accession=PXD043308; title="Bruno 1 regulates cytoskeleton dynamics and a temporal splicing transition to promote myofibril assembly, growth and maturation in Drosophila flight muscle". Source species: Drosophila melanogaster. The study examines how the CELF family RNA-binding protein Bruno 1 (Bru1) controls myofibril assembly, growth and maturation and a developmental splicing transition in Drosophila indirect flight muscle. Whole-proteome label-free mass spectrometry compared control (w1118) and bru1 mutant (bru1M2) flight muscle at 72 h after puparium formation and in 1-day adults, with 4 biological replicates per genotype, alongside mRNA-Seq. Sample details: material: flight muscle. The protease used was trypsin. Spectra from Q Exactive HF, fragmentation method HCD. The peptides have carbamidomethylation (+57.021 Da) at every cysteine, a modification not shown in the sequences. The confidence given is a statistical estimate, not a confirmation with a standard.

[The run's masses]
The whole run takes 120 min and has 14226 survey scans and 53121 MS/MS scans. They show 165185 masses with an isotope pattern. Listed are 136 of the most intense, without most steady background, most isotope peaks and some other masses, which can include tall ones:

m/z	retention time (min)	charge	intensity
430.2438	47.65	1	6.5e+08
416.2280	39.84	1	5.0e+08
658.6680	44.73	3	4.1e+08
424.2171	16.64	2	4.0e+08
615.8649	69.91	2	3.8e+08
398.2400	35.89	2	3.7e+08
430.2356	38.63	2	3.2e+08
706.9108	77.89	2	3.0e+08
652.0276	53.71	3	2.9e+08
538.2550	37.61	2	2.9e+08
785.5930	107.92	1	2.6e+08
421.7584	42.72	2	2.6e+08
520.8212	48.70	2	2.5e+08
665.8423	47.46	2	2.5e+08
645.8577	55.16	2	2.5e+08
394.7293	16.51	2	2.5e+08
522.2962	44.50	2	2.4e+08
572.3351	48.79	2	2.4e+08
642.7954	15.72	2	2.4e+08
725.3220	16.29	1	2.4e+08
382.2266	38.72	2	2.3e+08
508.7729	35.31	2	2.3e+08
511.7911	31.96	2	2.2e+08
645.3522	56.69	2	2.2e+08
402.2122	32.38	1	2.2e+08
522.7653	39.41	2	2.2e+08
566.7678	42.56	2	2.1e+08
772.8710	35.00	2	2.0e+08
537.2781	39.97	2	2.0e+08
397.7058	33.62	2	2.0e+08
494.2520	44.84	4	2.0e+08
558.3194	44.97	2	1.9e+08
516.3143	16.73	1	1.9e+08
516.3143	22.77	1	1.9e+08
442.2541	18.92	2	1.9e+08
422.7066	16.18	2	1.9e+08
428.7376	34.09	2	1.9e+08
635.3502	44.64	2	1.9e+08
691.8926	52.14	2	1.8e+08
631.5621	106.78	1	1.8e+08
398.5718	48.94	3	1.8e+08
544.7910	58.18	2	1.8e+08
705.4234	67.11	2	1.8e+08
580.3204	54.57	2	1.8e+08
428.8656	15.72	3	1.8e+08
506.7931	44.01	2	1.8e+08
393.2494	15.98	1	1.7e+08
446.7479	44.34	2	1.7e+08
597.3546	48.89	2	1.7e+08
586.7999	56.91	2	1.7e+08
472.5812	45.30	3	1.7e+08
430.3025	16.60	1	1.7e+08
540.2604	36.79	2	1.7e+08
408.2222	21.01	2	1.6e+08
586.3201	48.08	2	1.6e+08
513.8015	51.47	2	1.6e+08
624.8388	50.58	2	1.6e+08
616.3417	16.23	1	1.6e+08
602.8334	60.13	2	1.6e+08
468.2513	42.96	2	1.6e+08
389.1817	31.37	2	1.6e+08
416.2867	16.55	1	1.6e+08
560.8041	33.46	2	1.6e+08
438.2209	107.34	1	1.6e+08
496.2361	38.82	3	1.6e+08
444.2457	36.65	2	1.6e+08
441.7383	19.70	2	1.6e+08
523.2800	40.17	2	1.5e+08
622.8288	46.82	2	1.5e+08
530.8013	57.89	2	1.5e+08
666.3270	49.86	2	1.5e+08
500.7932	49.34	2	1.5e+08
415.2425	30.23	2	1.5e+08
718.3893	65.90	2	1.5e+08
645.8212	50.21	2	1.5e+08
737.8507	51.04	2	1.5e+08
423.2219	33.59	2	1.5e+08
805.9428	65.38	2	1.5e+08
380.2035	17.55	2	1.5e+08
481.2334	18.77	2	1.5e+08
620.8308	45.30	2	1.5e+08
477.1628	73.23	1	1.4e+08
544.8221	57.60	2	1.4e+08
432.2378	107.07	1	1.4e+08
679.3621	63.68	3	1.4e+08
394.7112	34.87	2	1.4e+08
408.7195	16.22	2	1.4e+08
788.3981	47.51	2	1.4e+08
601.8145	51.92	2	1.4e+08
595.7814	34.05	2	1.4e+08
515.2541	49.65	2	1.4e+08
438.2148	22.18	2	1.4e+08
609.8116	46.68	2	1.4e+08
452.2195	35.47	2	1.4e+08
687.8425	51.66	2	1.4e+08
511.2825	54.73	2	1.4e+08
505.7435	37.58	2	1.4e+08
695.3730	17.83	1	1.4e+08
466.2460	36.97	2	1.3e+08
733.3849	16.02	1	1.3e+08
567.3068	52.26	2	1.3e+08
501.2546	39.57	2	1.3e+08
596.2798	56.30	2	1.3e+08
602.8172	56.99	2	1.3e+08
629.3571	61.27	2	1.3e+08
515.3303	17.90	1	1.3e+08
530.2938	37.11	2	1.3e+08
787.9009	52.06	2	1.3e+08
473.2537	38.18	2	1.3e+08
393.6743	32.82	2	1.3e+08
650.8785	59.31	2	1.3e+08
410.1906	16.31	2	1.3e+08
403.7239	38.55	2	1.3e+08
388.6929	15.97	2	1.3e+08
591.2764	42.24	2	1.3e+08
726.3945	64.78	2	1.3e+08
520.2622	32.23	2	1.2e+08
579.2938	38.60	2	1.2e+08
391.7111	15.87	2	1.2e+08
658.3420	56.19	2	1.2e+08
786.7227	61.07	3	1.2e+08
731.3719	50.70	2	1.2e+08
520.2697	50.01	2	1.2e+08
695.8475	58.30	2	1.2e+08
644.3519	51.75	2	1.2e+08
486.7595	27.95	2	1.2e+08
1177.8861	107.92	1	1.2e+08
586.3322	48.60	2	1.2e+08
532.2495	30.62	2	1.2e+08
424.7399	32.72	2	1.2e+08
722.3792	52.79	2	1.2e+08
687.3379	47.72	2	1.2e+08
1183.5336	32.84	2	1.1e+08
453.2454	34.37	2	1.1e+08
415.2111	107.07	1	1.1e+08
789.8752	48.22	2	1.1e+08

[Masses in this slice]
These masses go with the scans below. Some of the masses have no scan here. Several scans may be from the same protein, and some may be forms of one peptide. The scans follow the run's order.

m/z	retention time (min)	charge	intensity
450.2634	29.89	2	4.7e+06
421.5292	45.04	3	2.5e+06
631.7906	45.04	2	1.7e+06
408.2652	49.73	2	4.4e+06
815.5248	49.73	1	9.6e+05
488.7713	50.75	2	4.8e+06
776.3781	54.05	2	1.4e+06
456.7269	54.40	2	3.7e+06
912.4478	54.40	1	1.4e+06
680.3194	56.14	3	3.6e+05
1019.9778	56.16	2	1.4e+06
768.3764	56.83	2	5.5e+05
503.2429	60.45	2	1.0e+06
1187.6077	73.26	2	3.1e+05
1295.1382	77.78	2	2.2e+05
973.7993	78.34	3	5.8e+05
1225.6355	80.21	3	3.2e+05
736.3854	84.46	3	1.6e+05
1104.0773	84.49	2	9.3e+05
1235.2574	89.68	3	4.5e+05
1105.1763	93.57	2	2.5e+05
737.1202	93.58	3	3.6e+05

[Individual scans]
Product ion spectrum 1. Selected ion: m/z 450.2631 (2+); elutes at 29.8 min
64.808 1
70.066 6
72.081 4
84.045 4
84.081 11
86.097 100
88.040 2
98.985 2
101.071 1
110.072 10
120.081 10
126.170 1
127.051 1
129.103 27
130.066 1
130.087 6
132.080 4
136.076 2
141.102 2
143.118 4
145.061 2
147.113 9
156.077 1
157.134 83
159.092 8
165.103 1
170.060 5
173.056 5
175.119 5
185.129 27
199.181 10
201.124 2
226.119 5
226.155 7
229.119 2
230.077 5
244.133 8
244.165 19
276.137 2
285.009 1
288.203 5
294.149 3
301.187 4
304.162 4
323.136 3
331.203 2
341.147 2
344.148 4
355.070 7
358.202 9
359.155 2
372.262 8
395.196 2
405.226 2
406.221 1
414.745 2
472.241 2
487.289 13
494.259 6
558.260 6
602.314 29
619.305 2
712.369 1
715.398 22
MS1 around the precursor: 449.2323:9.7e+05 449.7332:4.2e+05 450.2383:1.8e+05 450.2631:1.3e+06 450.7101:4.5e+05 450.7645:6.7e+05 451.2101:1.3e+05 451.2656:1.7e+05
Sequence: ALIDDKPK (confident, 99%)
From: E1 ubiquitin-activating enzyme (Uba1, Q8T0L3)
Fragment assignments: 70.066 Imm-P, 84.081 Imm-K-17, 86.097 Imm-L/I, 88.040 Imm-D, 129.103 y1-18, 130.087 y1-17, 147.113 y1, 157.134 a2, 185.129 b2, 201.124 int. ID-28, 226.155 y2-18, 229.119 int. ID, 244.165 y2, 358.202 y6(2+), 359.155 int. DDK, 372.262 y3, 414.745 y7(2+), 472.241 int. IDDK, 487.289 y4, 602.314 y5, 715.398 y6

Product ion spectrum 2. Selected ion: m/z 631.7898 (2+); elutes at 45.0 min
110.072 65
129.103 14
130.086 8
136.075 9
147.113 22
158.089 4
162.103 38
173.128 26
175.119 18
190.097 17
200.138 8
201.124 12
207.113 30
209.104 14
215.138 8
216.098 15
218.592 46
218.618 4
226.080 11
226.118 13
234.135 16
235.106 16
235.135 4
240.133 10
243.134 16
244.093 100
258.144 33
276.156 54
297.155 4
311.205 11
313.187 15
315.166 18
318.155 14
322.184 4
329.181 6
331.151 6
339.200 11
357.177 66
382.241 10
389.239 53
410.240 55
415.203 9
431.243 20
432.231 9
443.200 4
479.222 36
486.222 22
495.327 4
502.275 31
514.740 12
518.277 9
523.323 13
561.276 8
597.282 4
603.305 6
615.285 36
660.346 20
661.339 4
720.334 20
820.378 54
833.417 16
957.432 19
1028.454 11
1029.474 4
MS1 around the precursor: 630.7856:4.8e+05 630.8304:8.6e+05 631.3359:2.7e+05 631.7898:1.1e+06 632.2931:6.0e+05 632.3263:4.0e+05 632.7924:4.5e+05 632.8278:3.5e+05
Sequence: SFAHCVEWAR (confident, 99%)
From: E1 ubiquitin-activating enzyme (Uba1, Q8T0L3)
Fragment assignments: 110.072 Imm-H, 175.119 y1, 207.113 a2, 235.106 b2, 415.203 y3-17, 432.231 y3, 443.200 b4, 479.222 y7(2+), 514.740 y8(2+), 561.276 y4, 660.346 y5, 820.378 y6, 957.432 y7, 1028.454 y8

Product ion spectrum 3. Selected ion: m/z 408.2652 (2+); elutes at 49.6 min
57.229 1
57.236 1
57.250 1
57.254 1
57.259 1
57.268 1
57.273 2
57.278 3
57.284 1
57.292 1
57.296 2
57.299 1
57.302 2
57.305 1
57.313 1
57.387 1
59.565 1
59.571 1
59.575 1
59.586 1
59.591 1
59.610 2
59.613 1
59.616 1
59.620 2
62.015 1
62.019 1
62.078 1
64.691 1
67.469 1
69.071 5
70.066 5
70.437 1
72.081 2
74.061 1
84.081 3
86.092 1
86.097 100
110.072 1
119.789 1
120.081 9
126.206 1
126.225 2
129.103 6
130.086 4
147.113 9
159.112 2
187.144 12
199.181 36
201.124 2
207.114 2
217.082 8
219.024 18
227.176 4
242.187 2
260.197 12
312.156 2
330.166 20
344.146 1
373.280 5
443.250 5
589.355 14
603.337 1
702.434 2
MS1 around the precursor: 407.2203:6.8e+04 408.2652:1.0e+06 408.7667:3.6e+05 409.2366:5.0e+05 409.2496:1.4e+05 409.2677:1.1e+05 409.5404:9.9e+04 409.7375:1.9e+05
Sequence: IISELLK (probable, 95%)
From: E1 ubiquitin-activating enzyme (Uba1, Q8T0L3)
Fragment assignments: 84.081 Imm-K-17, 86.097 Imm-L/I, 129.103 y1-18, 130.086 y1-17, 147.113 y1, 199.181 a2, 201.124 int. IS, 217.082 int. SE, 227.176 b2, 242.187 y2-18, 260.197 y2, 312.156 int. ISE-18, 330.166 int. ISE, 373.280 y3, 443.250 b4, 589.355 y5, 702.434 y6

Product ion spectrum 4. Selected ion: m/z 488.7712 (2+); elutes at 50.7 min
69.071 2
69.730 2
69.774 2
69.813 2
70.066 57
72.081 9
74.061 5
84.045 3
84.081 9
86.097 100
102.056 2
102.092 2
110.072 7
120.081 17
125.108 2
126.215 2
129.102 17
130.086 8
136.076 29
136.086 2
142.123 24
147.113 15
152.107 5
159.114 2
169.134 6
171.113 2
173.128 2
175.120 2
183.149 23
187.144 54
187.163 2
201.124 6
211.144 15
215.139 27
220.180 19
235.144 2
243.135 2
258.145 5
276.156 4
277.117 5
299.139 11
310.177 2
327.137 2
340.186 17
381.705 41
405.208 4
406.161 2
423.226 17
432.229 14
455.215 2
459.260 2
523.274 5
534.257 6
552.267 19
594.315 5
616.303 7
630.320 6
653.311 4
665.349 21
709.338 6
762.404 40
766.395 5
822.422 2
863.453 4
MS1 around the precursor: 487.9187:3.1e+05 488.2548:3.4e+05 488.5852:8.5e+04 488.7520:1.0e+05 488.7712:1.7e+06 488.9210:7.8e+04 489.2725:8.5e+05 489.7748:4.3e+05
Sequence: ITPLEFEK (confident, 99%)
From: E1 ubiquitin-activating enzyme (Uba1, Q8T0L3)
Fragment assignments: 70.066 Imm-P, 74.061 Imm-T, 84.045 Imm-E-18, 84.081 Imm-K-17, 86.097 Imm-L/I, 102.056 Imm-E, 120.081 Imm-F, 129.102 y1-18, 130.086 y1-17, 147.113 y1, 183.149 int. PL-28, 187.144 a2, 211.144 int. PL, 215.139 b2, 243.135 int. LE, 258.145 y2-18, 276.156 y2, 277.117 int. EF, 340.186 int. PLE, 381.705 y6(2+), 406.161 int. EFE, 423.226 y3, 432.229 y7(2+), 534.257 y4-18, 552.267 y4, 665.349 y5, 762.404 y6, 863.453 y7

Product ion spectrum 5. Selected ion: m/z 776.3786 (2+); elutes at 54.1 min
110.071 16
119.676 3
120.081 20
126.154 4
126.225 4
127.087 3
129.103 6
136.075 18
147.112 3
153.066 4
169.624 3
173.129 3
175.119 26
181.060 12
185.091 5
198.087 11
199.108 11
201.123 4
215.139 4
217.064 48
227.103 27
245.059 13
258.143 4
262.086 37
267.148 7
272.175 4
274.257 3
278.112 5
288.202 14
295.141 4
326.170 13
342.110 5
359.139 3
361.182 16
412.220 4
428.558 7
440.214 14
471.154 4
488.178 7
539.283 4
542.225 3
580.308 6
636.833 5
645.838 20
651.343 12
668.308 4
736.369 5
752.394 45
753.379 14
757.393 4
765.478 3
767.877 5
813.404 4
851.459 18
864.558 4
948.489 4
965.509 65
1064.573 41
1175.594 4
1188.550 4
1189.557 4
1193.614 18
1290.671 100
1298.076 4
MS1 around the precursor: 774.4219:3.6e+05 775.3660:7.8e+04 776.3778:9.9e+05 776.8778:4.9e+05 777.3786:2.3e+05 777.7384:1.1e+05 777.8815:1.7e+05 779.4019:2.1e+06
Sequence: M[+15.9949]NPEVNVTAYELR (confident, 99%)
From: E1 ubiquitin-activating enzyme (Uba1, Q8T0L3)
Fragment assignments: 136.075 Imm-Y, 173.129 int. VT-28, 175.119 y1, 198.087 b2-64, 199.108 int. PE-28, 201.123 int. VT, 227.103 int. PE, 245.059 b2-17, 262.086 b2, 288.202 y2, 295.141 b3-64, 326.170 int. PEV, 342.110 b3-17, 359.139 b3, 440.214 int. NPEV, 471.154 b4-17, 488.178 b4, 539.283 int. PEVNV, 580.308 y4, 636.833 y11-18(2+), 645.838 y11(2+), 651.343 y5, 752.394 y6, 851.459 y7, 948.489 y8-17, 965.509 y8, 1064.573 y9, 1175.594 y10-18, 1193.614 y10, 1290.671 y11

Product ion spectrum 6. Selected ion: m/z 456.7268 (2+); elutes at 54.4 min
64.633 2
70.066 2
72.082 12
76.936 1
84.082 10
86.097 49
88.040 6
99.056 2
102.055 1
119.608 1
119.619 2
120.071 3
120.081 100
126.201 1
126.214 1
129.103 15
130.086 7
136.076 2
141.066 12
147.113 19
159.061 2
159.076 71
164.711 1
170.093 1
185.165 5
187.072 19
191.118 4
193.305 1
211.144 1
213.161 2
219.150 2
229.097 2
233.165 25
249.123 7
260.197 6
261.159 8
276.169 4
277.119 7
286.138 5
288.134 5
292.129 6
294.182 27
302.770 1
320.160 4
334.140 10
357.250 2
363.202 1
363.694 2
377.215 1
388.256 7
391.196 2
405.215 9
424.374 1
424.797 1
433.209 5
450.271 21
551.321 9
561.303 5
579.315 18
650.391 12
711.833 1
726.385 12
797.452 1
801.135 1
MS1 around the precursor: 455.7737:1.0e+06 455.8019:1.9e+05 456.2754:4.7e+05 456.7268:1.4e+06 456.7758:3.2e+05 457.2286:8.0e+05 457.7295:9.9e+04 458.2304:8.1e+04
Sequence: DAFEGVFK (confident, 99%)
From: E1 ubiquitin-activating enzyme (Uba1, Q8T0L3)
Fragment assignments: 72.082 Imm-V, 84.082 Imm-K-17, 88.040 a1, 102.055 Imm-E, 120.081 Imm-F, 129.103 y1-18, 130.086 y1-17, 147.113 y1, 159.076 a2, 187.072 b2, 249.123 int. FE-28, 276.169 y2-18, 277.119 int. FE, 286.138 int. EGV, 294.182 y2, 334.140 b3, 363.694 y6(2+), 433.209 int. FEGV, 450.271 y4, 561.303 y5-18, 579.315 y5, 726.385 y6
Probably mixed in: LFVYGALK, charge 2, m/z 455.77; its peaks: 260.197 y2, 261.159 b2, 388.256 y4, 551.321 y5, 650.391 y6, 797.452 y7

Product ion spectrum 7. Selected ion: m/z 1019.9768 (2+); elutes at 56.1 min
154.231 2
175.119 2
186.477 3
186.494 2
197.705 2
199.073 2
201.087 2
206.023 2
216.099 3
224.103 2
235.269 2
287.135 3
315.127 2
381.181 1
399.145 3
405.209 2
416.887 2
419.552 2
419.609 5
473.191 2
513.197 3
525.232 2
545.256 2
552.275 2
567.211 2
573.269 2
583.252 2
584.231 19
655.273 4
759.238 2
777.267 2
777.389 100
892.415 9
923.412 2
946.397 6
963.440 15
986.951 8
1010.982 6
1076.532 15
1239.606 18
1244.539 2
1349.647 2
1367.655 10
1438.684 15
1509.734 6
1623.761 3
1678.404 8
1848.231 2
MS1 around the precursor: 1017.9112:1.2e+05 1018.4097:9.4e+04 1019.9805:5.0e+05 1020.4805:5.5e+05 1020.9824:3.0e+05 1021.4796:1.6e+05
Sequence: QSAENAAQYIADPQFTER (confident, 99%)
From: E1 ubiquitin-activating enzyme (Uba1, Q8T0L3)
Fragment assignments: 175.119 y1, 199.073 b2-17, 201.087 int. AE, 216.099 b2, 287.135 b3, 315.127 int. AEN, 399.145 b4-17, 405.209 y3, 513.197 b5-17, 552.275 y4, 583.252 b6-18, 584.231 b6-17, 655.273 b7-17, 777.389 y6, 892.415 y7, 946.397 b9-17, 963.440 y8, 1010.982 parent-18(2+), 1076.532 y9, 1239.606 y10, 1244.539 b12-18, 1349.647 y11-18, 1367.655 y11, 1438.684 y12, 1509.734 y13, 1623.761 y14

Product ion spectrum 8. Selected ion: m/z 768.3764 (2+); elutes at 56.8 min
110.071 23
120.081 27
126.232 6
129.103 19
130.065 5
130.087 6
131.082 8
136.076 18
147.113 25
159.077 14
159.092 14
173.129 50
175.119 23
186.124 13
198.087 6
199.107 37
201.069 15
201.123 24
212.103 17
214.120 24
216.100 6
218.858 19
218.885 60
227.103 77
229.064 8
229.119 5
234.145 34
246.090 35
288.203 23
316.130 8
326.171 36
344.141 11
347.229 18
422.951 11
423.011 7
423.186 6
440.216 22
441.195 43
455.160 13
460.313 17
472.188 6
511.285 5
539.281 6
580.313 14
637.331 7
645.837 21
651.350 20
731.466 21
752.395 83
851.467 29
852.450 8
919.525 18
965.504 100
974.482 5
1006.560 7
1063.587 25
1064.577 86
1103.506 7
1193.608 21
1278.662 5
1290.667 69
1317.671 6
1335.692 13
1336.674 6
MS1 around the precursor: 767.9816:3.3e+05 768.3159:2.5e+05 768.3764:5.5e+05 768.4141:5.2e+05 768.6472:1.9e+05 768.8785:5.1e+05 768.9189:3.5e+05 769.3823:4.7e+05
Relative to scan 5, this peptide measures about 16.00 Da lighter. Recurring here: scan 5's y5, y6, y7, y8, y9, y10, y11 and y11(2+).
Sequence: MNPEVNVTAYELR (probable, 90%)
From: E1 ubiquitin-activating enzyme (Uba1, Q8T0L3)
Fragment assignments: 136.076 Imm-Y, 173.129 int. VT-28, 175.119 y1, 186.124 int. VN-28, 199.107 int. PE-28, 201.123 int. VT, 212.103 int. NP, 214.120 int. VN, 227.103 int. PE, 229.064 b2-17, 229.119 int. EV, 246.090 b2, 288.203 y2, 326.171 int. PEV, 440.216 int. NPEV, 455.160 b4-17, 472.188 b4, 539.281 int. PEVNV, 580.313 y4, 637.331 y11-17(2+), 645.837 y11(2+), 651.350 y5, 752.395 y6, 851.467 y7, 965.504 y8, 1064.577 y9, 1193.608 y10, 1290.667 y11

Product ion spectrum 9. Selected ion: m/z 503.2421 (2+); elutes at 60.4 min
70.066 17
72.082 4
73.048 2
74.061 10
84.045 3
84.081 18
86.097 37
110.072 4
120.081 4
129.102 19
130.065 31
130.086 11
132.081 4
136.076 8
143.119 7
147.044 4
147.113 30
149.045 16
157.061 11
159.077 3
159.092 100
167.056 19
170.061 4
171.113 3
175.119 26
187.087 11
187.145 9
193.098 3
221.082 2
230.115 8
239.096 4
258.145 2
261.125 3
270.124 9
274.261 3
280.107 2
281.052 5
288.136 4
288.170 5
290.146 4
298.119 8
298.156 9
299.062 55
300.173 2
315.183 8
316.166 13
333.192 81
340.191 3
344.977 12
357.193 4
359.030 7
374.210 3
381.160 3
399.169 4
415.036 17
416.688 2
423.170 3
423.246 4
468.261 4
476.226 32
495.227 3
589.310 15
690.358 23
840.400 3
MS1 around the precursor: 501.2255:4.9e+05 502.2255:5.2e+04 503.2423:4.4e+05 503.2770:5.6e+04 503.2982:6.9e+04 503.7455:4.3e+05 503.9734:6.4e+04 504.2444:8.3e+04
Sequence: EWTLWDR (probable, 90%)
From: E1 ubiquitin-activating enzyme (Uba1, Q8T0L3)
Fragment assignments: 74.061 Imm-T, 84.045 Imm-E-18, 86.097 Imm-L/I, 159.092 Imm-W, 175.119 y1, 288.136 a2, 290.146 y2, 298.119 b2-18, 399.169 b3-18, 476.226 y3, 589.310 y4, 690.358 y5

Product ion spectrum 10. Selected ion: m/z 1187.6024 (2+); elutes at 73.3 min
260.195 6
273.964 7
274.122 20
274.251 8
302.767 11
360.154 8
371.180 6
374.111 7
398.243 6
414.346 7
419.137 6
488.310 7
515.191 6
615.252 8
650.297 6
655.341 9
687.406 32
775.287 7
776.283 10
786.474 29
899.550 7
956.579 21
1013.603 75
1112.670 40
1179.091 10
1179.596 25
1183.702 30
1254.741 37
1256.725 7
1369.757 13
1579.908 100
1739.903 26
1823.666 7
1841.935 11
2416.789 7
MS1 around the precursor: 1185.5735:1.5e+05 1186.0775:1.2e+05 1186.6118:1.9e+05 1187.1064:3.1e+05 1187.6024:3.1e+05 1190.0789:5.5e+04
Sequence: ICSGNTCPLDAAVGGIVAQEVLK with an M+2 precursor (confident, 99%)
From: E1 ubiquitin-activating enzyme (Uba1, Q8T0L3)
Fragment assignments: 260.195 y2, 274.122 b2, 360.154 int. SGNT, 419.137 int. CSGN, 488.310 y4, 515.191 b5-17, 615.252 b6-18, 687.406 y6, 775.287 b7-18, 776.283 b7-17, 786.474 y7, 899.550 y8, 956.579 y9, 1013.603 y10, 1112.670 y11, 1183.702 y12, 1254.741 y13, 1369.757 y14, 1579.908 y16

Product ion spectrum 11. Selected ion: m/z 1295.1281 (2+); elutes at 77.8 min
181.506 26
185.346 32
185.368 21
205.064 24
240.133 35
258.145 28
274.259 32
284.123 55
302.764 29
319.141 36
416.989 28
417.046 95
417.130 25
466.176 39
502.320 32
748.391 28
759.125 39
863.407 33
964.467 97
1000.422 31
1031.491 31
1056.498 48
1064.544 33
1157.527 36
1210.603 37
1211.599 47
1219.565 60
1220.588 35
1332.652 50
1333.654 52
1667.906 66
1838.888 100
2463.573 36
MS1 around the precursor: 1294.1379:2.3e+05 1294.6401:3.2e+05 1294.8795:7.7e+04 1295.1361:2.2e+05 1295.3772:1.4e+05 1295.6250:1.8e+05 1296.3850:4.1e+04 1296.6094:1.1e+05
Sequence: NFGM[+15.9949]LGLGTGN[+0.9840]GQIFVTDMDLIEK with an M+2 precursor (probable, 85%); or none of these (unlikely, 15%)
From: E1 ubiquitin-activating enzyme (Uba1, Q8T0L3)
Fragment assignments: 258.145 y2-18, 319.141 b3, 466.176 b4, 502.320 y4, 748.391 y6, 1210.603 y10, 1211.599 y10 iso1, 1838.888 y17

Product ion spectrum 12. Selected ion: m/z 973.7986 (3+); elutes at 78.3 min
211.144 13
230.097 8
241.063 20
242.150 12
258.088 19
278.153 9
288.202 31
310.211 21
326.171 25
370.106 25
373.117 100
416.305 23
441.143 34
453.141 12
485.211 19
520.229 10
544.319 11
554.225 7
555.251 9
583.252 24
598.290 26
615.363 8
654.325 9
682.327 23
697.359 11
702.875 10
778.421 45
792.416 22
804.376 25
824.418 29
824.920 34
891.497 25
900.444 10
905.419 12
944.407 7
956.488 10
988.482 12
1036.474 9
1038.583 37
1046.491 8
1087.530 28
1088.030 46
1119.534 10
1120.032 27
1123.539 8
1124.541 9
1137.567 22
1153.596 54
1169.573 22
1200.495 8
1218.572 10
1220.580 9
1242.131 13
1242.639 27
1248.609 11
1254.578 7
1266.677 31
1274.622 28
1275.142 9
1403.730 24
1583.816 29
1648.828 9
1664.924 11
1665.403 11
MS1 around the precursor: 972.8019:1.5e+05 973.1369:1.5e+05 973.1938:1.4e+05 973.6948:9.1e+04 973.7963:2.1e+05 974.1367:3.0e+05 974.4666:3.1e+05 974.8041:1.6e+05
Sequence: CPDPLVFDVNDPM[+15.9949]HLDFIYAAANLR (confident, 99%)
From: E1 ubiquitin-activating enzyme (Uba1, Q8T0L3)
Fragment assignments: 230.097 a2, 258.088 b2, 288.202 y2, 310.211 int. PLV, 326.171 int. DPL, 373.117 b3, 544.319 y5, 583.252 b5, 615.363 y6, 654.325 a6, 682.327 b6, 778.421 y7, 792.416 y14-64(2+), 824.418 y14(2+), 824.920 y14(2+) iso1, 891.497 y8, 944.407 b8, 956.488 y17-64(2+), 988.482 y17(2+), 1038.583 y9, 1087.530 y19-64(2+), 1088.030 y19-64(2+) iso1, 1119.534 y19(2+), 1153.596 y10, 1266.677 y11, 1403.730 y12

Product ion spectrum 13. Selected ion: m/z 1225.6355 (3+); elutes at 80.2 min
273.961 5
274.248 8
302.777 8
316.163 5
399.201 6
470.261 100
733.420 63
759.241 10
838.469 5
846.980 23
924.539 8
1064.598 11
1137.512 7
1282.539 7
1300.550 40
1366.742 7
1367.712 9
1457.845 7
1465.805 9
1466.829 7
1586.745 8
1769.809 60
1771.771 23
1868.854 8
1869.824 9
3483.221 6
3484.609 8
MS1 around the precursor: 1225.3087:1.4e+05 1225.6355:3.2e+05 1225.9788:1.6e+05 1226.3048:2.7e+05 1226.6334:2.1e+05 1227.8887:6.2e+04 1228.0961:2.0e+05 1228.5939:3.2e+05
Sequence: IPLVETGTLGTLGNVQVIVPFATESYSSSQDPPEK with an M+1 precursor (possible, 60%); or none of these (possible, 40%)
From: E1 ubiquitin-activating enzyme (Uba1, Q8T0L3), if the peptide is right
Fragment assignments: 316.163 int. PFA, 399.201 int. GNVQ, 470.261 y4, 924.539 b9, 1064.598 b11-18, 1137.512 y10, 1366.742 b14, 1465.805 b15, 1769.809 y16, 1868.854 y17

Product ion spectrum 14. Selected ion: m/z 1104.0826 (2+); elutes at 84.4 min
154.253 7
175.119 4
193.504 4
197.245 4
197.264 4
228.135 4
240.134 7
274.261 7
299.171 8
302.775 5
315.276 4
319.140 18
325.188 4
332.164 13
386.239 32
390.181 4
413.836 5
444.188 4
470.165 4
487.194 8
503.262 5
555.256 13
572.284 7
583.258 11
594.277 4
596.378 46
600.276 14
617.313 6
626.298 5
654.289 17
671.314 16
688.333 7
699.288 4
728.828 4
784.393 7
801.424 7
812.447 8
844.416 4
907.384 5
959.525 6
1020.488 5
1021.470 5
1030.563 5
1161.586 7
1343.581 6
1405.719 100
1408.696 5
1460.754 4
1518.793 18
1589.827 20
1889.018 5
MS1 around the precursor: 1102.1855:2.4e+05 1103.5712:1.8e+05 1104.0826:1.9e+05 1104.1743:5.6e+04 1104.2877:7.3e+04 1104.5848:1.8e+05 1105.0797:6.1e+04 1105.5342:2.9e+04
Sequence: NGFANLALPFMAFSEPLPAAK with an M+1 precursor (probable, 90%)
From: E1 ubiquitin-activating enzyme (Uba1, Q8T0L3)
Fragment assignments: 228.135 int. NL, 240.134 int. PAA, 299.171 int. ANL, 319.140 b3, 386.239 y4, 390.181 b4, 487.194 b5-17, 594.277 int. PFMAF, 596.378 y6, 600.276 b6-17, 617.313 b6, 671.314 b7-17, 688.333 b7, 784.393 b8-17, 801.424 b8, 812.447 y8, 959.525 y9, 1030.563 y10, 1161.586 y11, 1405.719 y13, 1518.793 y14, 1589.827 y15

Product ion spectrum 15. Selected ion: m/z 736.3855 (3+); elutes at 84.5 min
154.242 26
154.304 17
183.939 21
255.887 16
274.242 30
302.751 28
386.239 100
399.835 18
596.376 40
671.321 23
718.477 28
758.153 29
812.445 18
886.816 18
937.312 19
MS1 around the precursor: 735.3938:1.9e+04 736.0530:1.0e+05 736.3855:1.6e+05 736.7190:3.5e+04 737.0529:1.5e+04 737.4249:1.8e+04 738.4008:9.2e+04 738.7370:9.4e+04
Sequence: NGFANLALPFMAFSEPLPAAK with an M+1 precursor (possible, 55%); or none of these (possible, 45%)
From: E1 ubiquitin-activating enzyme (Uba1, Q8T0L3), if the peptide is right
Fragment assignments: 386.239 y4, 596.376 y6, 671.321 b7-17, 812.445 y8

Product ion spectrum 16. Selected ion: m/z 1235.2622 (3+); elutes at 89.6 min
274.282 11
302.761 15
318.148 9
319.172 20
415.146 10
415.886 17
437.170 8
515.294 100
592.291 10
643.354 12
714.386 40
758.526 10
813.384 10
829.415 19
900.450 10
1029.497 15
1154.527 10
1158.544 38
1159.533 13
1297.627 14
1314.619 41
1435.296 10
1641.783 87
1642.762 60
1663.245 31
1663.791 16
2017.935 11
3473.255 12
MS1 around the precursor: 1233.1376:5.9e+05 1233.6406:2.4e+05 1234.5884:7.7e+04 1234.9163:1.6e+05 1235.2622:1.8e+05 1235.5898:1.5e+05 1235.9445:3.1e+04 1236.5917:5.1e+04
Sequence: FTPIYQWLYFDALECLPTEGVEEADAQPVGSR with an M+2 precursor (probable, 90%)
From: E1 ubiquitin-activating enzyme (Uba1, Q8T0L3)
Fragment assignments: 319.172 y3, 515.294 y5, 643.354 y6, 714.386 y7, 829.415 y8, 900.450 y9, 1029.497 y10, 1158.544 y11, 1297.627 y13-17, 1314.619 y13, 1641.783 y16

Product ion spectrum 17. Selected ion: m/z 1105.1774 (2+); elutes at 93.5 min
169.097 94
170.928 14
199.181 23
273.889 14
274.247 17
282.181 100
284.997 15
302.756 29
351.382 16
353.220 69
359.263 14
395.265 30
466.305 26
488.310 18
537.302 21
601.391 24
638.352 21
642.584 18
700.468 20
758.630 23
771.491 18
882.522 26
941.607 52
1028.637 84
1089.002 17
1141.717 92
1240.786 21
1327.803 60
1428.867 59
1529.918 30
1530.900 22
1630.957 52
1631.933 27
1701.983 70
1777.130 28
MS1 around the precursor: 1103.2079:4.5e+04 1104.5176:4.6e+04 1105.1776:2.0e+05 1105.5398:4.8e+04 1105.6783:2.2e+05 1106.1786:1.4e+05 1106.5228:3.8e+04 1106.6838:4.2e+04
Sequence: IIPAIATTTSVLSGLAVLEVIK (confident, 99%)
From: E1 ubiquitin-activating enzyme (Uba1, Q8T0L3)
Fragment assignments: 169.097 int. PA, 199.181 a2, 282.181 int. IPA, 353.220 int. PAIA, 359.263 y3, 395.265 b4, 488.310 y4, 601.391 y5, 700.468 y6, 771.491 y7, 882.522 b9, 941.607 y9, 1028.637 y10, 1141.717 y11, 1240.786 y12, 1327.803 y13, 1428.867 y14, 1529.918 y15, 1630.957 y16, 1701.983 y17

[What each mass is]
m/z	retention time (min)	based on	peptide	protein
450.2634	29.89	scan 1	ALIDDKPK	Uba1
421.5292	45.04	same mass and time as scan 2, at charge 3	SFAHCVEWAR	Uba1
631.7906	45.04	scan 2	SFAHCVEWAR	Uba1
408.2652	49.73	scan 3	IISELLK	Uba1
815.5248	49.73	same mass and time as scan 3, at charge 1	IISELLK	Uba1
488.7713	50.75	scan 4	ITPLEFEK	Uba1
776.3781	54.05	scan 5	M[+15.9949]NPEVNVTAYELR	Uba1
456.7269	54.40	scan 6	DAFEGVFK	Uba1
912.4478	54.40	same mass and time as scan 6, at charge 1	DAFEGVFK	Uba1
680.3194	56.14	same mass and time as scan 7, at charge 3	QSAENAAQYIADPQFTER	Uba1
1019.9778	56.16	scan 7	QSAENAAQYIADPQFTER	Uba1
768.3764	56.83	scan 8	MNPEVNVTAYELR	Uba1
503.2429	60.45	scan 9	EWTLWDR	Uba1
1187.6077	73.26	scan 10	ICSGNTCPLDAAVGGIVAQEVLK with an M+2 precursor	Uba1
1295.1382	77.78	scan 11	NFGM[+15.9949]LGLGTGN[+0.9840]GQIFVTDMDLIEK with an M+2 precursor	Uba1
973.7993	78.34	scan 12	CPDPLVFDVNDPM[+15.9949]HLDFIYAAANLR	Uba1
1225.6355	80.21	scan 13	IPLVETGTLGTLGNVQVIVPFATESYSSSQDPPEK with an M+1 precursor (uncertain)	Uba1, if the peptide is right
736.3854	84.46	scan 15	NGFANLALPFMAFSEPLPAAK with an M+1 precursor (uncertain)	Uba1, if the peptide is right
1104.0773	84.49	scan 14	NGFANLALPFMAFSEPLPAAK with an M+1 precursor	Uba1
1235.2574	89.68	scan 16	FTPIYQWLYFDALECLPTEGVEEADAQPVGSR with an M+2 precursor	Uba1
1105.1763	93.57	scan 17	IIPAIATTTSVLSGLAVLEVIK	Uba1
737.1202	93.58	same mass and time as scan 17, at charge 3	IIPAIATTTSVLSGLAVLEVIK	Uba1

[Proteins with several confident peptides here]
- Scans 1, 2, 3, 4, 5, 6, 7, 8, 9, 10, 11, 12, 14, 16 and 17: 14 peptides of E1 ubiquitin-activating enzyme (Uba1, Q8T0L3). These scans cover residues 527-549, 555-586, 622-645, 674-686, 785-810, 829-846, 883-907, 969-975, 983-990, 1029-1050, 1063-1083 and 1090-1096 of its 1191 residues. Scans 13 and 15 may belong here too.